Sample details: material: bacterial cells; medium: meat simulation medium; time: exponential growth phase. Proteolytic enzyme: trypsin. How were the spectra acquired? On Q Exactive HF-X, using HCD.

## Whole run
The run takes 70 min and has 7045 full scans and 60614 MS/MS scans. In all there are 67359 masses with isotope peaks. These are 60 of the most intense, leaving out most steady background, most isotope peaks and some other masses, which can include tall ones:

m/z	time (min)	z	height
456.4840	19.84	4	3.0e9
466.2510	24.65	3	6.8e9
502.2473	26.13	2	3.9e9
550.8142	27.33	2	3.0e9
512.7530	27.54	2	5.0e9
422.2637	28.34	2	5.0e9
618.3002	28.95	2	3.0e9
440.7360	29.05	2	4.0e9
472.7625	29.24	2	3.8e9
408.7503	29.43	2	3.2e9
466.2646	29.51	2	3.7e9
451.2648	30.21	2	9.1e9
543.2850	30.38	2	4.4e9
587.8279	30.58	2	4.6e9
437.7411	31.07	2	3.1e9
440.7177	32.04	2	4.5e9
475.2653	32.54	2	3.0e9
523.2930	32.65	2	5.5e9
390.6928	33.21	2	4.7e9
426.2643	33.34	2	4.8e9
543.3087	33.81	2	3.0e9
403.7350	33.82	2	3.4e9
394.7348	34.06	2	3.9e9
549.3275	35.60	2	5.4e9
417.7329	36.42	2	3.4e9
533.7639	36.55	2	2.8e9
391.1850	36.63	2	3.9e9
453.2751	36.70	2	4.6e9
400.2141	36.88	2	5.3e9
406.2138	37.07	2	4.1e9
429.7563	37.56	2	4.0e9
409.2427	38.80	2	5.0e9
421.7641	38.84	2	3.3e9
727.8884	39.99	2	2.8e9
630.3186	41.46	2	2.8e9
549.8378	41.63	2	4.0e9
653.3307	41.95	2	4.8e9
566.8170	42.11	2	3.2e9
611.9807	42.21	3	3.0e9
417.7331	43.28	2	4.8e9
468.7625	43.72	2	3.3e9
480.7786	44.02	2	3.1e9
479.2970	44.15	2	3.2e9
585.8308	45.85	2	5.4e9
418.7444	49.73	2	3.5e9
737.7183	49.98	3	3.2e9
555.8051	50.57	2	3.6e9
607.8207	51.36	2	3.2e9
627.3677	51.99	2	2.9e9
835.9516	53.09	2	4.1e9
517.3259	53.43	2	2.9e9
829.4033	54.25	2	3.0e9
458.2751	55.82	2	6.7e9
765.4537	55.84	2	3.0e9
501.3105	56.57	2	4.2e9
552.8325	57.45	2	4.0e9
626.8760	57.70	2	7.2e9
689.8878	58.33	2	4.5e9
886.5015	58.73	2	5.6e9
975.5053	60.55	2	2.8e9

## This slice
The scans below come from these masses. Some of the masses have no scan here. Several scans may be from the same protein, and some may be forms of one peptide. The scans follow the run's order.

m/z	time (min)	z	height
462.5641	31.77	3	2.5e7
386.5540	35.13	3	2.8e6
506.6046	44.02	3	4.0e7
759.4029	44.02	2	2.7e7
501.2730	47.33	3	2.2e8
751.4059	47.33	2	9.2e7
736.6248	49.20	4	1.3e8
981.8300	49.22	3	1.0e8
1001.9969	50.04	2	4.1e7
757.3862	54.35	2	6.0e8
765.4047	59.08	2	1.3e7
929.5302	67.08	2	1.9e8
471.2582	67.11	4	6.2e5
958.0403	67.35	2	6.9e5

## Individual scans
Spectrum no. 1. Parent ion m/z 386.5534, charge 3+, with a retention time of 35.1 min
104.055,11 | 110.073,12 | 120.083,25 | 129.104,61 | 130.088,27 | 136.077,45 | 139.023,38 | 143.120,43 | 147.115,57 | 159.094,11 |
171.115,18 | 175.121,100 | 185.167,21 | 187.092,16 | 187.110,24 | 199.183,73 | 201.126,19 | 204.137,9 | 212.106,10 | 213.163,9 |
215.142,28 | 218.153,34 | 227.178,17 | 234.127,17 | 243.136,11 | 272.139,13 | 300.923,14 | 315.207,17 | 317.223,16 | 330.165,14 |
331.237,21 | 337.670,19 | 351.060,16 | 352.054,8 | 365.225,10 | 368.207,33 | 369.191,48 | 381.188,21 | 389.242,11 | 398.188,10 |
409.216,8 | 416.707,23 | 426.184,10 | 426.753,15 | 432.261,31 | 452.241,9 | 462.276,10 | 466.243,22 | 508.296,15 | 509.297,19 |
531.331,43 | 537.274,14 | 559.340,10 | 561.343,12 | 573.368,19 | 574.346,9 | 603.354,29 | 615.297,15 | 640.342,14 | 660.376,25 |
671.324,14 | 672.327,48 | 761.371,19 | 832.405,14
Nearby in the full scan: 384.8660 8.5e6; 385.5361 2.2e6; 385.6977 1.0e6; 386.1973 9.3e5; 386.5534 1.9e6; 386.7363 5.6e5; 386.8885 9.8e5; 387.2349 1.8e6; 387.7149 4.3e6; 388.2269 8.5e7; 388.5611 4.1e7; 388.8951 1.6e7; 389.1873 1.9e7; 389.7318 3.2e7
Assignment: LIVASHGDFAK - 0.99
Source protein: PTS system mannose-specific EIIAB component (C122C_1463, A0ABP2B7J4)
Fragment matches:
104.055,11 ? | 110.073,12 immonium H | 120.083,25 immonium F | 129.104,61 y1-H2O | 130.088,27 y1-NH3 | 136.077,45 ? | 139.023,38 ? | 143.120,43 ? | 147.115,57 y1 | 159.094,11 ? |
171.115,18 ? | 175.121,100 ? | 185.167,21 ? | 187.092,16 ? | 187.110,24 ? | 199.183,73 a2 | 201.126,19 y2-NH3 | 204.137,9 ? | 212.106,10 ? | 213.163,9 ? |
215.142,28 ? | 218.153,34 y2 | 227.178,17 b2 | 234.127,17 ? | 243.136,11 ? | 272.139,13 ? | 300.923,14 ? | 315.207,17 ? | 317.223,16 ? | 330.165,14 ? |
331.237,21 ? | 337.670,19 y6++ | 351.060,16 ? | 352.054,8 ? | 365.225,10 y3 | 368.207,33 ? | 369.191,48 ? | 381.188,21 y7++ | 389.242,11 ? | 398.188,10 ? |
409.216,8 ? | 416.707,23 y8++ | 426.184,10 ? | 426.753,15 ? | 432.261,31 ? | 452.241,9 ? | 462.276,10 ? | 466.243,22 y9++ | 508.296,15 ? | 509.297,19 ? |
531.331,43 ? | 537.274,14 y5 | 559.340,10 ? | 561.343,12 ? | 573.368,19 ? | 574.346,9 ? | 603.354,29 ? | 615.297,15 ? | 640.342,14 ? | 660.376,25 ? |
671.324,14 ? | 672.327,48 ? | 761.371,19 y7 | 832.405,14 y8

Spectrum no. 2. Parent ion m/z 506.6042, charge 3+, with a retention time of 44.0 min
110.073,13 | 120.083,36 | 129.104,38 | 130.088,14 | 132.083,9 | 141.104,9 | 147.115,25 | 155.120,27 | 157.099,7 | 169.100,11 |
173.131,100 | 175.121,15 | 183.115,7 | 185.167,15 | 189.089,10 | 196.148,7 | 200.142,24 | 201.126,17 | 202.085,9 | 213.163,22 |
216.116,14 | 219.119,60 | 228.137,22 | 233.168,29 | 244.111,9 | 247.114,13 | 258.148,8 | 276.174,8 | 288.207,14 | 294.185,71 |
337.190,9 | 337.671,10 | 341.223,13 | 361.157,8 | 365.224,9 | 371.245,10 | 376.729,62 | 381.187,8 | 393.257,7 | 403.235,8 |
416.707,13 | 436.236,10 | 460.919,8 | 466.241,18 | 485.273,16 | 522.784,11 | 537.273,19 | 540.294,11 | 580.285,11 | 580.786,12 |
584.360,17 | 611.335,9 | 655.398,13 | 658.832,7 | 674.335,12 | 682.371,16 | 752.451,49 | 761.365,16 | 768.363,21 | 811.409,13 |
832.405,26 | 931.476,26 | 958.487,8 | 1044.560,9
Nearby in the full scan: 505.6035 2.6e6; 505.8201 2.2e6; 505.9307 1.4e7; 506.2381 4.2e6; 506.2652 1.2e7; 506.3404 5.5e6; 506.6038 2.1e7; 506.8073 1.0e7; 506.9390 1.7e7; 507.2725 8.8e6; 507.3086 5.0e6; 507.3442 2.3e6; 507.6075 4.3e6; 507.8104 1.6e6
Compared with scan 1, the neutral mass is about 360.15 Da heavier. The peaks in common include that scan's y3, y5, y6++, y7, y7++, y8, y8++ and y9++.
Assignment: M[+15.9949]VNLIVASHGDFAK - 0.99
Source protein: PTS system mannose-specific EIIAB component (C122C_1463, A0ABP2B7J4)
Fragment matches:
110.073,13 immonium H | 120.083,36 immonium F | 129.104,38 y1-H2O | 130.088,14 y1-NH3 | 132.083,9 ? | 141.104,9 ? | 147.115,25 y1 | 155.120,27 ? | 157.099,7 ? | 169.100,11 ? |
173.131,100 ? | 175.121,15 ? | 183.115,7 y3++ | 185.167,15 ? | 189.089,10 ? | 196.148,7 ? | 200.142,24 y2-H2O | 201.126,17 y2-NH3 | 202.085,9 ? | 213.163,22 ? |
216.116,14 ? | 219.119,60 a2 | 228.137,22 ? | 233.168,29 ? | 244.111,9 ? | 247.114,13 b2 | 258.148,8 ? | 276.174,8 ? | 288.207,14 ? | 294.185,71 ? |
337.190,9 ? | 337.671,10 y6++ | 341.223,13 int NLI | 361.157,8 b3 | 365.224,9 y3 | 371.245,10 ? | 376.729,62 ? | 381.187,8 y7++ | 393.257,7 ? | 403.235,8 ? |
416.707,13 y8++ | 436.236,10 ? | 460.919,8 ? | 466.241,18 y9++ | 485.273,16 precursor-CH4SO+++ | 522.784,11 y10++ | 537.273,19 y5 | 540.294,11 ? | 580.285,11 ? | 580.786,12 ? |
584.360,17 ? | 611.335,9 ? | 655.398,13 ? | 658.832,7 ? | 674.335,12 y6 | 682.371,16 ? | 752.451,49 ? | 761.365,16 y7 | 768.363,21 ? | 811.409,13 ? |
832.405,26 y8 | 931.476,26 y9 | 958.487,8 ? | 1044.560,9 y10
Probable co-eluting peptide: SIGVSNFEAAHLDR, charge 3, m/z 505.93; its peaks: 175.121 (y1), 258.148 (b3), 403.235 (y3), 540.294 (y4), 611.335 (y5), 682.371 (y6), 958.487 (y8)

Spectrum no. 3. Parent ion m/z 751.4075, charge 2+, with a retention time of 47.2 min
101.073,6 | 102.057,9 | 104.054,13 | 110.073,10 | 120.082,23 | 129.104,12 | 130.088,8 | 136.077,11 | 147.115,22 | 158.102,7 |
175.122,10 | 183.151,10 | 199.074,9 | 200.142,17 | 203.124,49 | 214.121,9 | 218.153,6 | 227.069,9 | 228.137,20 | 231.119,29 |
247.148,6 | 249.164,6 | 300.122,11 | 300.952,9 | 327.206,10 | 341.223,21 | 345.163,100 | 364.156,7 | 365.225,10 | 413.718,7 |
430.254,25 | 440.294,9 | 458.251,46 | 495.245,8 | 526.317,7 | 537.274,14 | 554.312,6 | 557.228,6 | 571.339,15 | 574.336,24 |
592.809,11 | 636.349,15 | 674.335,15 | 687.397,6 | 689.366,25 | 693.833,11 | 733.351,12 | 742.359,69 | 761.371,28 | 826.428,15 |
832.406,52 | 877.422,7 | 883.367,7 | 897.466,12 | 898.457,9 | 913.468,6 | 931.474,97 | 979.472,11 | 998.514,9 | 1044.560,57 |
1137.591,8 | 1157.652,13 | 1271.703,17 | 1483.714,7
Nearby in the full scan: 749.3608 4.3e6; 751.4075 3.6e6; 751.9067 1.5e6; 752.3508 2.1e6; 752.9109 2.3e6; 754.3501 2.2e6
Compared with scan 2, this peptide measures about 15.99 Da lighter. The peaks in common include that scan's y1, y3, y5, y6, y7, y8, y9 and y10. Moved by the same mass: that scan's b2 to 231.119, b3 to 345.163.
Assignment: MVNLIVASHGDFAK - 0.99
Source protein: PTS system mannose-specific EIIAB component (C122C_1463, A0ABP2B7J4)
Fragment matches:
101.073,6 ? | 102.057,9 ? | 104.054,13 immonium M | 110.073,10 immonium H | 120.082,23 immonium F | 129.104,12 y1-H2O | 130.088,8 y1-NH3 | 136.077,11 ? | 147.115,22 y1 | 158.102,7 ? |
175.122,10 ? | 183.151,10 ? | 199.074,9 ? | 200.142,17 y2-H2O | 203.124,49 a2 | 214.121,9 int VN | 218.153,6 y2 | 227.069,9 ? | 228.137,20 int NL | 231.119,29 b2 |
247.148,6 ? | 249.164,6 ? | 300.122,11 ? | 300.952,9 ? | 327.206,10 int VNL | 341.223,21 int NLI | 345.163,100 b3 | 364.156,7 ? | 365.225,10 y3 | 413.718,7 ? |
430.254,25 a4 | 440.294,9 int VNLI | 458.251,46 b4 | 495.245,8 ? | 526.317,7 ? | 537.274,14 y5 | 554.312,6 b5-NH3 | 557.228,6 ? | 571.339,15 b5 | 574.336,24 ? |
592.809,11 ? | 636.349,15 y12++ | 674.335,15 y6 | 687.397,6 ? | 689.366,25 ? | 693.833,11 ? | 733.351,12 ? | 742.359,69 ? | 761.371,28 y7 | 826.428,15 ? |
832.406,52 y8 | 877.422,7 ? | 883.367,7 ? | 897.466,12 ? | 898.457,9 ? | 913.468,6 y9-H2O | 931.474,97 y9 | 979.472,11 ? | 998.514,9 ? | 1044.560,57 y10 |
1137.591,8 b11 | 1157.652,13 y11 | 1271.703,17 y12 | 1483.714,7 ?

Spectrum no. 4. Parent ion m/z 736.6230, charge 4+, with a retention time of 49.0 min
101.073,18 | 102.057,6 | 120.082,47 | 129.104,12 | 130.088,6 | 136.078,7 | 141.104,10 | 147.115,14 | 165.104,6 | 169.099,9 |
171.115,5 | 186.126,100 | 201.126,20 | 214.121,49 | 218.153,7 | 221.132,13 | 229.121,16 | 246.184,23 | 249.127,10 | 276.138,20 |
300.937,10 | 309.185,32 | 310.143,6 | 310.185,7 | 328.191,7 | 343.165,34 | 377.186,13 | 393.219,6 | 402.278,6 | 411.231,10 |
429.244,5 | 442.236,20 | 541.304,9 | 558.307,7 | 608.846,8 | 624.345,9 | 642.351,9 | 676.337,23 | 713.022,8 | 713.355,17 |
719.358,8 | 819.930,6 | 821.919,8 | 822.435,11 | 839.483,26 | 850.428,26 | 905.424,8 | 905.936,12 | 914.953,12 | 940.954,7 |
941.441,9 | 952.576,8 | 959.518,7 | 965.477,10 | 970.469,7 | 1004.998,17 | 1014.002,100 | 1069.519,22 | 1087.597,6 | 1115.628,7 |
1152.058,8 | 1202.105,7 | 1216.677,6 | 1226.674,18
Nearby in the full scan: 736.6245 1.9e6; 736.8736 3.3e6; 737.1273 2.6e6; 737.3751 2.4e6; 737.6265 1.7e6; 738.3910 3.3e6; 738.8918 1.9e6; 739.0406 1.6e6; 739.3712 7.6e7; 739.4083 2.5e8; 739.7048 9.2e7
Assignment: NVEVVTFQPTEGPDDLDKHYQEALAK - 0.99
Source protein: PTS system mannose-specific EIIAB component (C122C_1463, A0ABP2B7J4)
Fragment matches:
101.073,18 immonium Q | 102.057,6 immonium E | 120.082,47 immonium F | 129.104,12 y1-H2O | 130.088,6 y1-NH3 | 136.078,7 immonium Y | 141.104,10 ? | 147.115,14 y1 | 165.104,6 ? | 169.099,9 ? |
171.115,5 ? | 186.126,100 a2 | 201.126,20 y2-NH3 | 214.121,49 b2 | 218.153,7 y2 | 221.132,13 int TF-CO | 229.121,16 int VE | 246.184,23 ? | 249.127,10 int TF | 276.138,20 int FQ |
300.937,10 ? | 309.185,32 ? | 310.143,6 ? | 310.185,7 ? | 328.191,7 int VEV | 343.165,34 b3 | 377.186,13 int TFQ | 393.219,6 ? | 402.278,6 y4 | 411.231,10 ? |
429.244,5 ? | 442.236,20 b4 | 541.304,9 b5 | 558.307,7 ? | 608.846,8 ? | 624.345,9 b6-H2O | 642.351,9 b6 | 676.337,23 y18+++ | 713.022,8 ? | 713.355,17 ? |
719.358,8 ? | 819.930,6 ? | 821.919,8 y14++ | 822.435,11 ? | 839.483,26 ? | 850.428,26 y15++ | 905.424,8 ? | 905.936,12 y16-H2O++ | 914.953,12 y16++ | 940.954,7 ? |
941.441,9 ? | 952.576,8 ? | 959.518,7 ? | 965.477,10 y17++ | 970.469,7 ? | 1004.998,17 y18-H2O++ | 1014.002,100 y18++ | 1069.519,22 y19-NH3++ | 1087.597,6 y9 | 1115.628,7 ? |
1152.058,8 ? | 1202.105,7 ? | 1216.677,6 ? | 1226.674,18 ?

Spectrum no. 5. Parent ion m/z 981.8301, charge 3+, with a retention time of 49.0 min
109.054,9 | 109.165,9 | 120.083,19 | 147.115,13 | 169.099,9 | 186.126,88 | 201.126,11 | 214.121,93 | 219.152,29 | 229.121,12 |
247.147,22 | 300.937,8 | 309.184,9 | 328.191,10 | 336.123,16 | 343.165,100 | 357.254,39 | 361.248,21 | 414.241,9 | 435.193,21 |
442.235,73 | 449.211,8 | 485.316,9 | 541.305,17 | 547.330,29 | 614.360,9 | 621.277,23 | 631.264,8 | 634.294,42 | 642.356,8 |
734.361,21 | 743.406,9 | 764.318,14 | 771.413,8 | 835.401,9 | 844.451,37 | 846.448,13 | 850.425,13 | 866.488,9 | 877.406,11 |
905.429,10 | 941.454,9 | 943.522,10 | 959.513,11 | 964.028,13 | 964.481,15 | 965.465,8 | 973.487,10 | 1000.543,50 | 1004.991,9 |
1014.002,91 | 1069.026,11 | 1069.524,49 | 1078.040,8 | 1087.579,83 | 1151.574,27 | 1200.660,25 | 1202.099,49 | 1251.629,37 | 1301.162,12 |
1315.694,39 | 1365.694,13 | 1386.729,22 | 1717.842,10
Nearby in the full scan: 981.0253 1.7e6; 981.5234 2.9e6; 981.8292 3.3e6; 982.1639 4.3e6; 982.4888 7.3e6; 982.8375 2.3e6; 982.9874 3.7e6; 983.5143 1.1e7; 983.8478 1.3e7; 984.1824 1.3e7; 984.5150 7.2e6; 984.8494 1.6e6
Same neutral mass as scan 4, in a different charge state and at about the same time. Recurring here: scan 4's b3, b4, b5, b6, y1, y15++, y17++ and y18++.
Assignment: NVEVVTFQPTEGPDDLDKHYQEALAK - 0.99
Source protein: PTS system mannose-specific EIIAB component (C122C_1463, A0ABP2B7J4)
Fragment matches:
109.054,9 ? | 109.165,9 ? | 120.083,19 immonium F | 147.115,13 y1 | 169.099,9 ? | 186.126,88 a2 | 201.126,11 y2-NH3 | 214.121,93 b2 | 219.152,29 ? | 229.121,12 int VE |
247.147,22 ? | 300.937,8 ? | 309.184,9 ? | 328.191,10 int VEV | 336.123,16 ? | 343.165,100 b3 | 357.254,39 ? | 361.248,21 ? | 414.241,9 a4 | 435.193,21 ? |
442.235,73 b4 | 449.211,8 ? | 485.316,9 ? | 541.305,17 b5 | 547.330,29 ? | 614.360,9 a6 | 621.277,23 ? | 631.264,8 ? | 634.294,42 ? | 642.356,8 b6 |
734.361,21 ? | 743.406,9 ? | 764.318,14 ? | 771.413,8 b7-H2O | 835.401,9 ? | 844.451,37 ? | 846.448,13 ? | 850.425,13 y15++ | 866.488,9 ? | 877.406,11 ? |
905.429,10 ? | 941.454,9 ? | 943.522,10 ? | 959.513,11 y8 | 964.028,13 ? | 964.481,15 ? | 965.465,8 y17++ | 973.487,10 ? | 1000.543,50 ? | 1004.991,9 y18-H2O++ |
1014.002,91 y18++ | 1069.026,11 y19-H2O++ | 1069.524,49 y19-NH3++ | 1078.040,8 y19++ | 1087.579,83 ? | 1151.574,27 y20++ | 1200.660,25 ? | 1202.099,49 y21++ | 1251.629,37 y22++ | 1301.162,12 y23++ |
1315.694,39 y11 | 1365.694,13 y24++ | 1386.729,22 ? | 1717.842,10 ?

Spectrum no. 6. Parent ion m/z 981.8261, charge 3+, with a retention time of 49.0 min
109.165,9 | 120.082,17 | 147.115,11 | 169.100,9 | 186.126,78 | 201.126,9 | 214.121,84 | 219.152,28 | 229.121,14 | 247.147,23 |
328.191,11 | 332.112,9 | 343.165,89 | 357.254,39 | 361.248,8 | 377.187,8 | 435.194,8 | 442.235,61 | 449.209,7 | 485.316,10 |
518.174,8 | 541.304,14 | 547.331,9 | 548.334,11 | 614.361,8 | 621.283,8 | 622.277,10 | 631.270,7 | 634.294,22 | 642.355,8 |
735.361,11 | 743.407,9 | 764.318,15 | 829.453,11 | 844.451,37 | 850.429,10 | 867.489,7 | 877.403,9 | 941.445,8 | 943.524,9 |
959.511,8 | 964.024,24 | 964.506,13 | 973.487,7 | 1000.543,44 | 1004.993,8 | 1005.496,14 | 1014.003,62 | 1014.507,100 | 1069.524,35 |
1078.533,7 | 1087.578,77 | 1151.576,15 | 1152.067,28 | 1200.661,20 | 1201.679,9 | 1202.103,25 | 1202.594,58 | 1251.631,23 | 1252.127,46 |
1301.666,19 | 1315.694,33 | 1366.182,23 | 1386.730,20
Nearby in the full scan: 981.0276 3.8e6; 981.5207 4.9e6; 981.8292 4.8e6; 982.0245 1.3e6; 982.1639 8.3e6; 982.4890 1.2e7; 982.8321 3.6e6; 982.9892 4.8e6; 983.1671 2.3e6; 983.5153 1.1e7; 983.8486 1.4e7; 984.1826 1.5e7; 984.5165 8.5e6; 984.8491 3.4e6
Same neutral mass as scan 4, at another charge and at about the same time. The peaks in common include scan 4's b2, b3, b4, b5, b6, y1, y15++ and y18++.
Assignment: NVEVVTFQPTEGPDDLDKHYQEALAK - 0.99
Source protein: PTS system mannose-specific EIIAB component (C122C_1463, A0ABP2B7J4)
Fragment matches:
109.165,9 ? | 120.082,17 immonium F | 147.115,11 y1 | 169.100,9 ? | 186.126,78 a2 | 201.126,9 y2-NH3 | 214.121,84 b2 | 219.152,28 ? | 229.121,14 int VE | 247.147,23 ? |
328.191,11 int VEV | 332.112,9 ? | 343.165,89 b3 | 357.254,39 ? | 361.248,8 ? | 377.187,8 int TFQ | 435.194,8 ? | 442.235,61 b4 | 449.209,7 ? | 485.316,10 ? |
518.174,8 ? | 541.304,14 b5 | 547.331,9 ? | 548.334,11 ? | 614.361,8 a6 | 621.283,8 ? | 622.277,10 ? | 631.270,7 ? | 634.294,22 ? | 642.355,8 b6 |
735.361,11 ? | 743.407,9 ? | 764.318,15 ? | 829.453,11 ? | 844.451,37 ? | 850.429,10 y15++ | 867.489,7 ? | 877.403,9 ? | 941.445,8 ? | 943.524,9 ? |
959.511,8 y8 | 964.024,24 ? | 964.506,13 ? | 973.487,7 ? | 1000.543,44 ? | 1004.993,8 y18-H2O++ | 1005.496,14 y18-NH3++ | 1014.003,62 y18++ | 1014.507,100 y18++ 13C | 1069.524,35 y19-NH3++ |
1078.533,7 ? | 1087.578,77 ? | 1151.576,15 y20++ | 1152.067,28 ? | 1200.661,20 ? | 1201.679,9 ? | 1202.103,25 y21++ | 1202.594,58 y21++ 13C | 1251.631,23 y22++ | 1252.127,46 y22++ 13C |
1301.666,19 b12 | 1315.694,33 ? | 1366.182,23 ? | 1386.730,20 ?

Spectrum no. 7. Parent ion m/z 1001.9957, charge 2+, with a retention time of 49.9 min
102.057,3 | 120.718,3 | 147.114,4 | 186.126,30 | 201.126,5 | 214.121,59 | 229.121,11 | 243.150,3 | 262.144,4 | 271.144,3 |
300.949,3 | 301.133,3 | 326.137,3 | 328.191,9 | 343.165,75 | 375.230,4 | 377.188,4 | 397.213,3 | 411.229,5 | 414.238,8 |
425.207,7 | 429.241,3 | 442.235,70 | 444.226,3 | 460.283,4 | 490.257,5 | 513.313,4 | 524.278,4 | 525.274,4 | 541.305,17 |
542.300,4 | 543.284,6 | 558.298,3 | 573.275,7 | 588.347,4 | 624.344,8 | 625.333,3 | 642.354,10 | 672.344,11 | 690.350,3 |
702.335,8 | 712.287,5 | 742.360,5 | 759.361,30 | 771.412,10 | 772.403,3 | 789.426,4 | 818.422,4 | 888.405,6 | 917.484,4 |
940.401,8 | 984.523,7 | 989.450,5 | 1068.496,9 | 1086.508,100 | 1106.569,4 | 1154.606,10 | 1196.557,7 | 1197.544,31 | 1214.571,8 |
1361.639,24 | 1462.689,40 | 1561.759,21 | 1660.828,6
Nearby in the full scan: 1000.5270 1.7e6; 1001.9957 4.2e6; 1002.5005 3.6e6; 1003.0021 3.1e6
Relative to scan 6, this peptide measures about 940.48 Da lighter. Recurring here: that scan's b2, b3, b4, b5, b6 and y1.
Assignment: NVEVVTFQPTEGPDDLDK - 0.99
Source protein: PTS system mannose-specific EIIAB component (C122C_1463, A0ABP2B7J4)
Fragment matches:
102.057,3 immonium E | 120.718,3 ? | 147.114,4 y1 | 186.126,30 a2 | 201.126,5 int VT | 214.121,59 b2 | 229.121,11 int VE | 243.150,3 ? | 262.144,4 y2 | 271.144,3 ? |
300.949,3 ? | 301.133,3 ? | 326.137,3 b3-NH3 | 328.191,9 int VEV | 343.165,75 b3 | 375.230,4 y3 | 377.188,4 int TFQ | 397.213,3 ? | 411.229,5 ? | 414.238,8 a4 |
425.207,7 b4-NH3 | 429.241,3 int EVVT | 442.235,70 b4 | 444.226,3 ? | 460.283,4 ? | 490.257,5 y4 | 513.313,4 a5 | 524.278,4 b5-NH3 | 525.274,4 ? | 541.305,17 b5 |
542.300,4 ? | 543.284,6 ? | 558.298,3 ? | 573.275,7 ? | 588.347,4 ? | 624.344,8 b6-H2O | 625.333,3 b6-NH3 | 642.354,10 b6 | 672.344,11 ? | 690.350,3 ? |
702.335,8 y6 | 712.287,5 ? | 742.360,5 ? | 759.361,30 y7 | 771.412,10 b7-H2O | 772.403,3 b7-NH3 | 789.426,4 b7 | 818.422,4 ? | 888.405,6 y8 | 917.484,4 b8 |
940.401,8 ? | 984.523,7 ? | 989.450,5 y9 | 1068.496,9 y10-H2O | 1086.508,100 y10 | 1106.569,4 ? | 1154.606,10 ? | 1196.557,7 y11-H2O | 1197.544,31 y11-NH3 | 1214.571,8 y11 |
1361.639,24 y12 | 1462.689,40 y13 | 1561.759,21 y14 | 1660.828,6 y15

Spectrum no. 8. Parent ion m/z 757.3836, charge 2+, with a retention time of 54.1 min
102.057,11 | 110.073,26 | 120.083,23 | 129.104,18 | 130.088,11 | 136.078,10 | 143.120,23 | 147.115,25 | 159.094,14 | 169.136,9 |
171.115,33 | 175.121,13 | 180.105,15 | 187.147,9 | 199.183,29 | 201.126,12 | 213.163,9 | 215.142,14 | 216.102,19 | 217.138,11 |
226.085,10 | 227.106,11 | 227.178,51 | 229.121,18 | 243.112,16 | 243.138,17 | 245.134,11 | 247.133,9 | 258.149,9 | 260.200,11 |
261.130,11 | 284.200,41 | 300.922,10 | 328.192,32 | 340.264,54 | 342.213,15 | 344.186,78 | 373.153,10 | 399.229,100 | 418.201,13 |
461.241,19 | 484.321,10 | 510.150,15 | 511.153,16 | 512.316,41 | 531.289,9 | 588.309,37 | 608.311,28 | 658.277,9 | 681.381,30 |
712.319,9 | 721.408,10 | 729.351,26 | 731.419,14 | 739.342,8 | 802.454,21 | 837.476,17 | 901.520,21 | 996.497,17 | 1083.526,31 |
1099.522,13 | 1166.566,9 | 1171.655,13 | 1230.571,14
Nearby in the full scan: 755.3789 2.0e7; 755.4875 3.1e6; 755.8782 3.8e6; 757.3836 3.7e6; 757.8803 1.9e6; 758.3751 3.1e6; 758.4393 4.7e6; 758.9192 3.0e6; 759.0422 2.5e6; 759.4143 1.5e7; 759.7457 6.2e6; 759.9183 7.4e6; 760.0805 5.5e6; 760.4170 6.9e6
Assignment: GILM[+15.9949]SGSMIFGEQK - 0.90; or GILMSGSM[+15.9949]IFGEQK - 0.10
Source protein: PTS system mannose-specific EIIAB component (C122C_1463, A0ABP2B7J4)
Fragment matches for the first candidate:
102.057,11 immonium E | 110.073,26 ? | 120.083,23 immonium F | 129.104,18 y1-H2O | 130.088,11 y1-NH3 | 136.078,10 ? | 143.120,23 a2 | 147.115,25 y1 | 159.094,14 ? | 169.136,9 ? |
171.115,33 b2 | 175.121,13 ? | 180.105,15 ? | 187.147,9 ? | 199.183,29 ? | 201.126,12 ? | 213.163,9 ? | 215.142,14 ? | 216.102,19 ? | 217.138,11 ? |
226.085,10 ? | 227.106,11 ? | 227.178,51 ? | 229.121,18 ? | 243.112,16 ? | 243.138,17 ? | 245.134,11 ? | 247.133,9 ? | 258.149,9 y2-NH3 | 260.200,11 ? |
261.130,11 ? | 284.200,41 b3 | 300.922,10 ? | 328.192,32 ? | 340.264,54 ? | 342.213,15 ? | 344.186,78 ? | 373.153,10 ? | 399.229,100 ? | 418.201,13 ? |
461.241,19 y4 | 484.321,10 ? | 510.150,15 ? | 511.153,16 ? | 512.316,41 ? | 531.289,9 ? | 588.309,37 ? | 608.311,28 y5 | 658.277,9 ? | 681.381,30 ? |
712.319,9 ? | 721.408,10 ? | 729.351,26 ? | 731.419,14 ? | 739.342,8 ? | 802.454,21 ? | 837.476,17 ? | 901.520,21 ? | 996.497,17 y9 | 1083.526,31 y10 |
1099.522,13 ? | 1166.566,9 y11-CH4SO | 1171.655,13 ? | 1230.571,14 y11

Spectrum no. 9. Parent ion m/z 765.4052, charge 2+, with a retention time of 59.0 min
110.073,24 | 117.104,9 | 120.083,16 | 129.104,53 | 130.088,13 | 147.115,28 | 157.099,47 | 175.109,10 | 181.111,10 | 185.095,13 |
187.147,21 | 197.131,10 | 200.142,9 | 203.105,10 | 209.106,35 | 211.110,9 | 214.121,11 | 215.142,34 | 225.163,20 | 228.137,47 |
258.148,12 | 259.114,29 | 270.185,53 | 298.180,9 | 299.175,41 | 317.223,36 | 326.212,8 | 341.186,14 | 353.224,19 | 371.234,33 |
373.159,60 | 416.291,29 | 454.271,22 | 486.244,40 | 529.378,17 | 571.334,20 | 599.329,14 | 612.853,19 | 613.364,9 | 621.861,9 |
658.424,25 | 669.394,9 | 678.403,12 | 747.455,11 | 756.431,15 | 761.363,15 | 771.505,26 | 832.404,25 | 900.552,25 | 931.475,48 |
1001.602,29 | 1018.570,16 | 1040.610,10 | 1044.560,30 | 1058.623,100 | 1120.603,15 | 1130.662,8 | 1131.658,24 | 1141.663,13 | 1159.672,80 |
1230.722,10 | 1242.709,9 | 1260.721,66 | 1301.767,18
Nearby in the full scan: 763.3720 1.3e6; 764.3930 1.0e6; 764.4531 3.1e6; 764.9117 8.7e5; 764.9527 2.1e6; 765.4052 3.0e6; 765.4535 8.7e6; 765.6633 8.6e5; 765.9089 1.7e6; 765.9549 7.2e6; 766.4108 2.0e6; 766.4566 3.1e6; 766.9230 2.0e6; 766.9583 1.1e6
Against scan 3, the neutral mass is about 28.00 Da heavier. The peaks in common include scan 3's y1, y7, y8, y9 and y10. Moved by the same mass: that scan's b2 to 259.114, b3 to 373.159, b4 to 486.244, b5 to 599.329.
Assignment: [+27.9949]-MVNLIVASHGDFAK - 0.85; or something unlisted - 0.15
Source protein: PTS system mannose-specific EIIAB component (C122C_1463, A0ABP2B7J4)
Fragment matches:
110.073,24 immonium H | 117.104,9 ? | 120.083,16 immonium F | 129.104,53 y1-H2O | 130.088,13 y1-NH3 | 147.115,28 y1 | 157.099,47 ? | 175.109,10 ? | 181.111,10 ? | 185.095,13 ? |
187.147,21 ? | 197.131,10 ? | 200.142,9 y2-H2O | 203.105,10 ? | 209.106,35 ? | 211.110,9 ? | 214.121,11 ? | 215.142,34 ? | 225.163,20 ? | 228.137,47 ? |
258.148,12 int VAS | 259.114,29 b2 | 270.185,53 ? | 298.180,9 ? | 299.175,41 ? | 317.223,36 ? | 326.212,8 ? | 341.186,14 ? | 353.224,19 ? | 371.234,33 int IVAS |
373.159,60 b3 | 416.291,29 ? | 454.271,22 ? | 486.244,40 b4 | 529.378,17 ? | 571.334,20 a5 | 599.329,14 b5 | 612.853,19 ? | 613.364,9 ? | 621.861,9 ? |
658.424,25 ? | 669.394,9 ? | 678.403,12 ? | 747.455,11 ? | 756.431,15 ? | 761.363,15 y7 | 771.505,26 ? | 832.404,25 y8 | 900.552,25 ? | 931.475,48 y9 |
1001.602,29 ? | 1018.570,16 ? | 1040.610,10 ? | 1044.560,30 y10 | 1058.623,100 ? | 1120.603,15 ? | 1130.662,8 ? | 1131.658,24 ? | 1141.663,13 ? | 1159.672,80 ? |
1230.722,10 ? | 1242.709,9 ? | 1260.721,66 ? | 1301.767,18 ?

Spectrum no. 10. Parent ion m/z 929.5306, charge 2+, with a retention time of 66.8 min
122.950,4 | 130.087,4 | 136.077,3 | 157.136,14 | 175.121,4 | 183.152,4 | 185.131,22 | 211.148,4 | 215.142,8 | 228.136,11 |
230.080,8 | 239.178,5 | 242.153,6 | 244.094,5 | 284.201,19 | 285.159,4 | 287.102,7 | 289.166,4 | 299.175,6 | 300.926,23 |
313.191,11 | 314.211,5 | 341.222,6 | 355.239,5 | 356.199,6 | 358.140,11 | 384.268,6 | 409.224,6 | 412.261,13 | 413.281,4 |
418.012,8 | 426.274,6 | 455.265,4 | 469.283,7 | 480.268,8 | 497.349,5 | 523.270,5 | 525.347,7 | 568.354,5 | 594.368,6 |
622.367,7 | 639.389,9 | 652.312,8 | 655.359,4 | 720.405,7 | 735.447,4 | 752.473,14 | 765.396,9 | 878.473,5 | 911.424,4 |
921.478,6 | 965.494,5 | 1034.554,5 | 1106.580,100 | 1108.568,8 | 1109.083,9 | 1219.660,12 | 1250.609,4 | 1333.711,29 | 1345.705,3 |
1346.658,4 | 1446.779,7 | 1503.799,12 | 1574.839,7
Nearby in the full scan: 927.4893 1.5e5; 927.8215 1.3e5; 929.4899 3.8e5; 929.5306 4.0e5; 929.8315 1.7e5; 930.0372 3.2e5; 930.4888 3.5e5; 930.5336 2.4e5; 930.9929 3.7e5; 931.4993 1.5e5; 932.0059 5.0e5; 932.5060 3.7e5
Assignment: AIVAGLNLPMLIEAYGGR - 0.99
Source protein: PTS system mannose-specific EIIAB component (C122C_1463, A0ABP2B7J4)
Fragment matches:
122.950,4 ? | 130.087,4 ? | 136.077,3 immonium Y | 157.136,14 a2 | 175.121,4 y1 | 183.152,4 int LP-CO | 185.131,22 b2 | 211.148,4 int LP | 215.142,8 ? | 228.136,11 int LN |
230.080,8 ? | 239.178,5 ? | 242.153,6 int AGL | 244.094,5 ? | 284.201,19 b3 | 285.159,4 int GLN | 287.102,7 ? | 289.166,4 y3 | 299.175,6 ? | 300.926,23 ? |
313.191,11 ? | 314.211,5 ? | 341.222,6 int LNL | 355.239,5 b4 | 356.199,6 int AGLN | 358.140,11 ? | 384.268,6 a5 | 409.224,6 ? | 412.261,13 b5 | 413.281,4 ? |
418.012,8 ? | 426.274,6 ? | 455.265,4 ? | 469.283,7 ? | 480.268,8 ? | 497.349,5 a6 | 523.270,5 y5 | 525.347,7 b6 | 568.354,5 ? | 594.368,6 ? |
622.367,7 b7-NH3 | 639.389,9 b7 | 652.312,8 y6 | 655.359,4 int PMLIEA | 720.405,7 ? | 735.447,4 b8-NH3 | 752.473,14 b8 | 765.396,9 y7 | 878.473,5 y8 | 911.424,4 ? |
921.478,6 ? | 965.494,5 ? | 1034.554,5 ? | 1106.580,100 y10 | 1108.568,8 ? | 1109.083,9 ? | 1219.660,12 y11 | 1250.609,4 ? | 1333.711,29 y12 | 1345.705,3 ? |
1346.658,4 ? | 1446.779,7 y13 | 1503.799,12 y14 | 1574.839,7 y15

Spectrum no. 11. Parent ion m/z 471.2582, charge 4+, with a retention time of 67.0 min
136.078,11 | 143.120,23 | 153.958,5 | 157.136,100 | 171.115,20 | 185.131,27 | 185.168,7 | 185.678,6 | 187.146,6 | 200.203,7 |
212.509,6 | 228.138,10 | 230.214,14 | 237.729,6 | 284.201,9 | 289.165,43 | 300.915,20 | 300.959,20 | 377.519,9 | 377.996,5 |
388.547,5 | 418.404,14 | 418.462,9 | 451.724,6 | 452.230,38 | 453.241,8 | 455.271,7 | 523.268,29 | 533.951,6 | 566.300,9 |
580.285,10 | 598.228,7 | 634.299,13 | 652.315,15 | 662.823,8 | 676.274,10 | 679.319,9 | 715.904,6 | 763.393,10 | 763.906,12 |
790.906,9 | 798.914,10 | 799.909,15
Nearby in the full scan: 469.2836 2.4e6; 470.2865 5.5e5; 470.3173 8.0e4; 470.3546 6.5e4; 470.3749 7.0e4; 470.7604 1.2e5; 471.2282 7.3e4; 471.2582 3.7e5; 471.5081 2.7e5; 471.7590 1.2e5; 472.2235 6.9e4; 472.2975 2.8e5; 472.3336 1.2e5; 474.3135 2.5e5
Assignment: AIVAGLNLPMLIEAYGGR, carrying an aluminium ion in place of three protons (+23.958 Da) at an undetermined site - 0.40; or something unlisted - 0.60
Source protein: PTS system mannose-specific EIIAB component (C122C_1463, A0ABP2B7J4), if the peptide is right
Fragment matches:
136.078,11 immonium Y | 143.120,23 int VA-CO | 153.958,5 ? | 157.136,100 a2 | 171.115,20 int VA | 185.131,27 b2 | 185.168,7 ? | 185.678,6 ? | 187.146,6 ? | 200.203,7 ? |
212.509,6 ? | 228.138,10 int LN | 230.214,14 ? | 237.729,6 ? | 284.201,9 b3 | 289.165,43 y3 | 300.915,20 ? | 300.959,20 ? | 377.519,9 ? | 377.996,5 ? |
388.547,5 ? | 418.404,14 ? | 418.462,9 ? | 451.724,6 y8++ | 452.230,38 y4 | 453.241,8 ? | 455.271,7 int LPML | 523.268,29 y5 | 533.951,6 ? | 566.300,9 ? |
580.285,10 ? | 598.228,7 ? | 634.299,13 ? | 652.315,15 ? | 662.823,8 ? | 676.274,10 y6 | 679.319,9 ? | 715.904,6 ? | 763.393,10 ? | 763.906,12 ? |
790.906,9 y15-H2O++ | 798.914,10 ? | 799.909,15 y15++

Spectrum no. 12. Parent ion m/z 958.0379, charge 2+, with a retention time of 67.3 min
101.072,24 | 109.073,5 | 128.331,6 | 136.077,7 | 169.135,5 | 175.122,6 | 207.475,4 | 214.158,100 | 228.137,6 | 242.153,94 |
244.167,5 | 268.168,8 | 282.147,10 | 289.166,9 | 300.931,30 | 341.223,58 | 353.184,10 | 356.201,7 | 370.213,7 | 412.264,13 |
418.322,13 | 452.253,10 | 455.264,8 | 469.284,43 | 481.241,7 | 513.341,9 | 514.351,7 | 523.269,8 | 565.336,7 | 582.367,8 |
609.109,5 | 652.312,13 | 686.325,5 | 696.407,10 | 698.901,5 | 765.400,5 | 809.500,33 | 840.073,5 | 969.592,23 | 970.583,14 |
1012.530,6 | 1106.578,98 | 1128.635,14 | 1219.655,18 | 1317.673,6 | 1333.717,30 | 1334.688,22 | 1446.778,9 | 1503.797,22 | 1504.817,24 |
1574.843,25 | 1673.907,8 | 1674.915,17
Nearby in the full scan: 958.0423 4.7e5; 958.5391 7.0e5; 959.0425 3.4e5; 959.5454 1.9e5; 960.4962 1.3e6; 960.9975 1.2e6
Relative to scan 10, the neutral mass is about 57.01 Da heavier. Recurring here: that scan's y6, y7, y10, y11, y12, y13, y14 and y15. Moved by the same mass: scan 10's b2 to 242.153, b3 to 341.223, b4 to 412.264, b5 to 469.284, b6 to 582.367.
Assignment: [+57.0215]-AIVAGLNLPMLIEAYGGR - 0.70; or something unlisted - 0.30
Source protein: PTS system mannose-specific EIIAB component (C122C_1463, A0ABP2B7J4), if the peptide is right
Fragment matches:
101.072,24 a1 | 109.073,5 ? | 128.331,6 ? | 136.077,7 immonium Y | 169.135,5 ? | 175.122,6 y1 | 207.475,4 ? | 214.158,100 a2 | 228.137,6 int LN | 242.153,94 b2 |
244.167,5 ? | 268.168,8 ? | 282.147,10 ? | 289.166,9 y3 | 300.931,30 ? | 341.223,58 b3 | 353.184,10 ? | 356.201,7 ? | 370.213,7 ? | 412.264,13 b4 |
418.322,13 ? | 452.253,10 ? | 455.264,8 ? | 469.284,43 b5 | 481.241,7 ? | 513.341,9 ? | 514.351,7 ? | 523.269,8 y5 | 565.336,7 ? | 582.367,8 b6 |
609.109,5 ? | 652.312,13 y6 | 686.325,5 ? | 696.407,10 b7 | 698.901,5 ? | 765.400,5 y7 | 809.500,33 b8 | 840.073,5 ? | 969.592,23 ? | 970.583,14 ? |
1012.530,6 ? | 1106.578,98 y10 | 1128.635,14 ? | 1219.655,18 y11 | 1317.673,6 ? | 1333.717,30 y12 | 1334.688,22 ? | 1446.778,9 y13 | 1503.797,22 y14 | 1504.817,24 ? |
1574.843,25 y15 | 1673.907,8 y16 | 1674.915,17 y16 13C

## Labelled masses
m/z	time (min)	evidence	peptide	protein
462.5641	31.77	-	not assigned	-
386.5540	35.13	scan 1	LIVASHGDFAK	PTS system mannose-specific EIIAB component (A0ABP2B7J4)
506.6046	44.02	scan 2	M[+15.9949]VNLIVASHGDFAK	PTS system mannose-specific EIIAB component (A0ABP2B7J4)
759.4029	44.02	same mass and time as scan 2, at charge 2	M[+15.9949]VNLIVASHGDFAK	PTS system mannose-specific EIIAB component (A0ABP2B7J4)
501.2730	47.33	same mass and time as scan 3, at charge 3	MVNLIVASHGDFAK	PTS system mannose-specific EIIAB component (A0ABP2B7J4)
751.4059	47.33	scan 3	MVNLIVASHGDFAK	PTS system mannose-specific EIIAB component (A0ABP2B7J4)
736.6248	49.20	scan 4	NVEVVTFQPTEGPDDLDKHYQEALAK	PTS system mannose-specific EIIAB component (A0ABP2B7J4)
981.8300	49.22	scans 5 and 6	NVEVVTFQPTEGPDDLDKHYQEALAK	PTS system mannose-specific EIIAB component (A0ABP2B7J4)
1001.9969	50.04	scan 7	NVEVVTFQPTEGPDDLDK	PTS system mannose-specific EIIAB component (A0ABP2B7J4)
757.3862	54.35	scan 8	GILM[+15.9949]SGSMIFGEQK (site uncertain)	PTS system mannose-specific EIIAB component (A0ABP2B7J4)
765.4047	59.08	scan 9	[+27.9949]-MVNLIVASHGDFAK	PTS system mannose-specific EIIAB component (A0ABP2B7J4)
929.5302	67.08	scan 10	AIVAGLNLPMLIEAYGGR	PTS system mannose-specific EIIAB component (A0ABP2B7J4)
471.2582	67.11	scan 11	AIVAGLNLPMLIEAYGGR plus an aluminium ion in place of three protons (+23.958 Da), site not determined (only a guess)	PTS system mannose-specific EIIAB component (A0ABP2B7J4), if the peptide is right
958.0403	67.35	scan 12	[+57.0215]-AIVAGLNLPMLIEAYGGR (uncertain)	PTS system mannose-specific EIIAB component (A0ABP2B7J4), if the peptide is right

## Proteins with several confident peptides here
- Scans 1, 2, 3, 4, 5, 6, 7, 8, 9 and 10: 6 peptides of PTS system mannose-specific EIIAB component (C122C_1463, A0ABP2B7J4). These scans cover residues 1-54 and 88-105 of its 316 residues. Scans 11 and 12 may belong here too.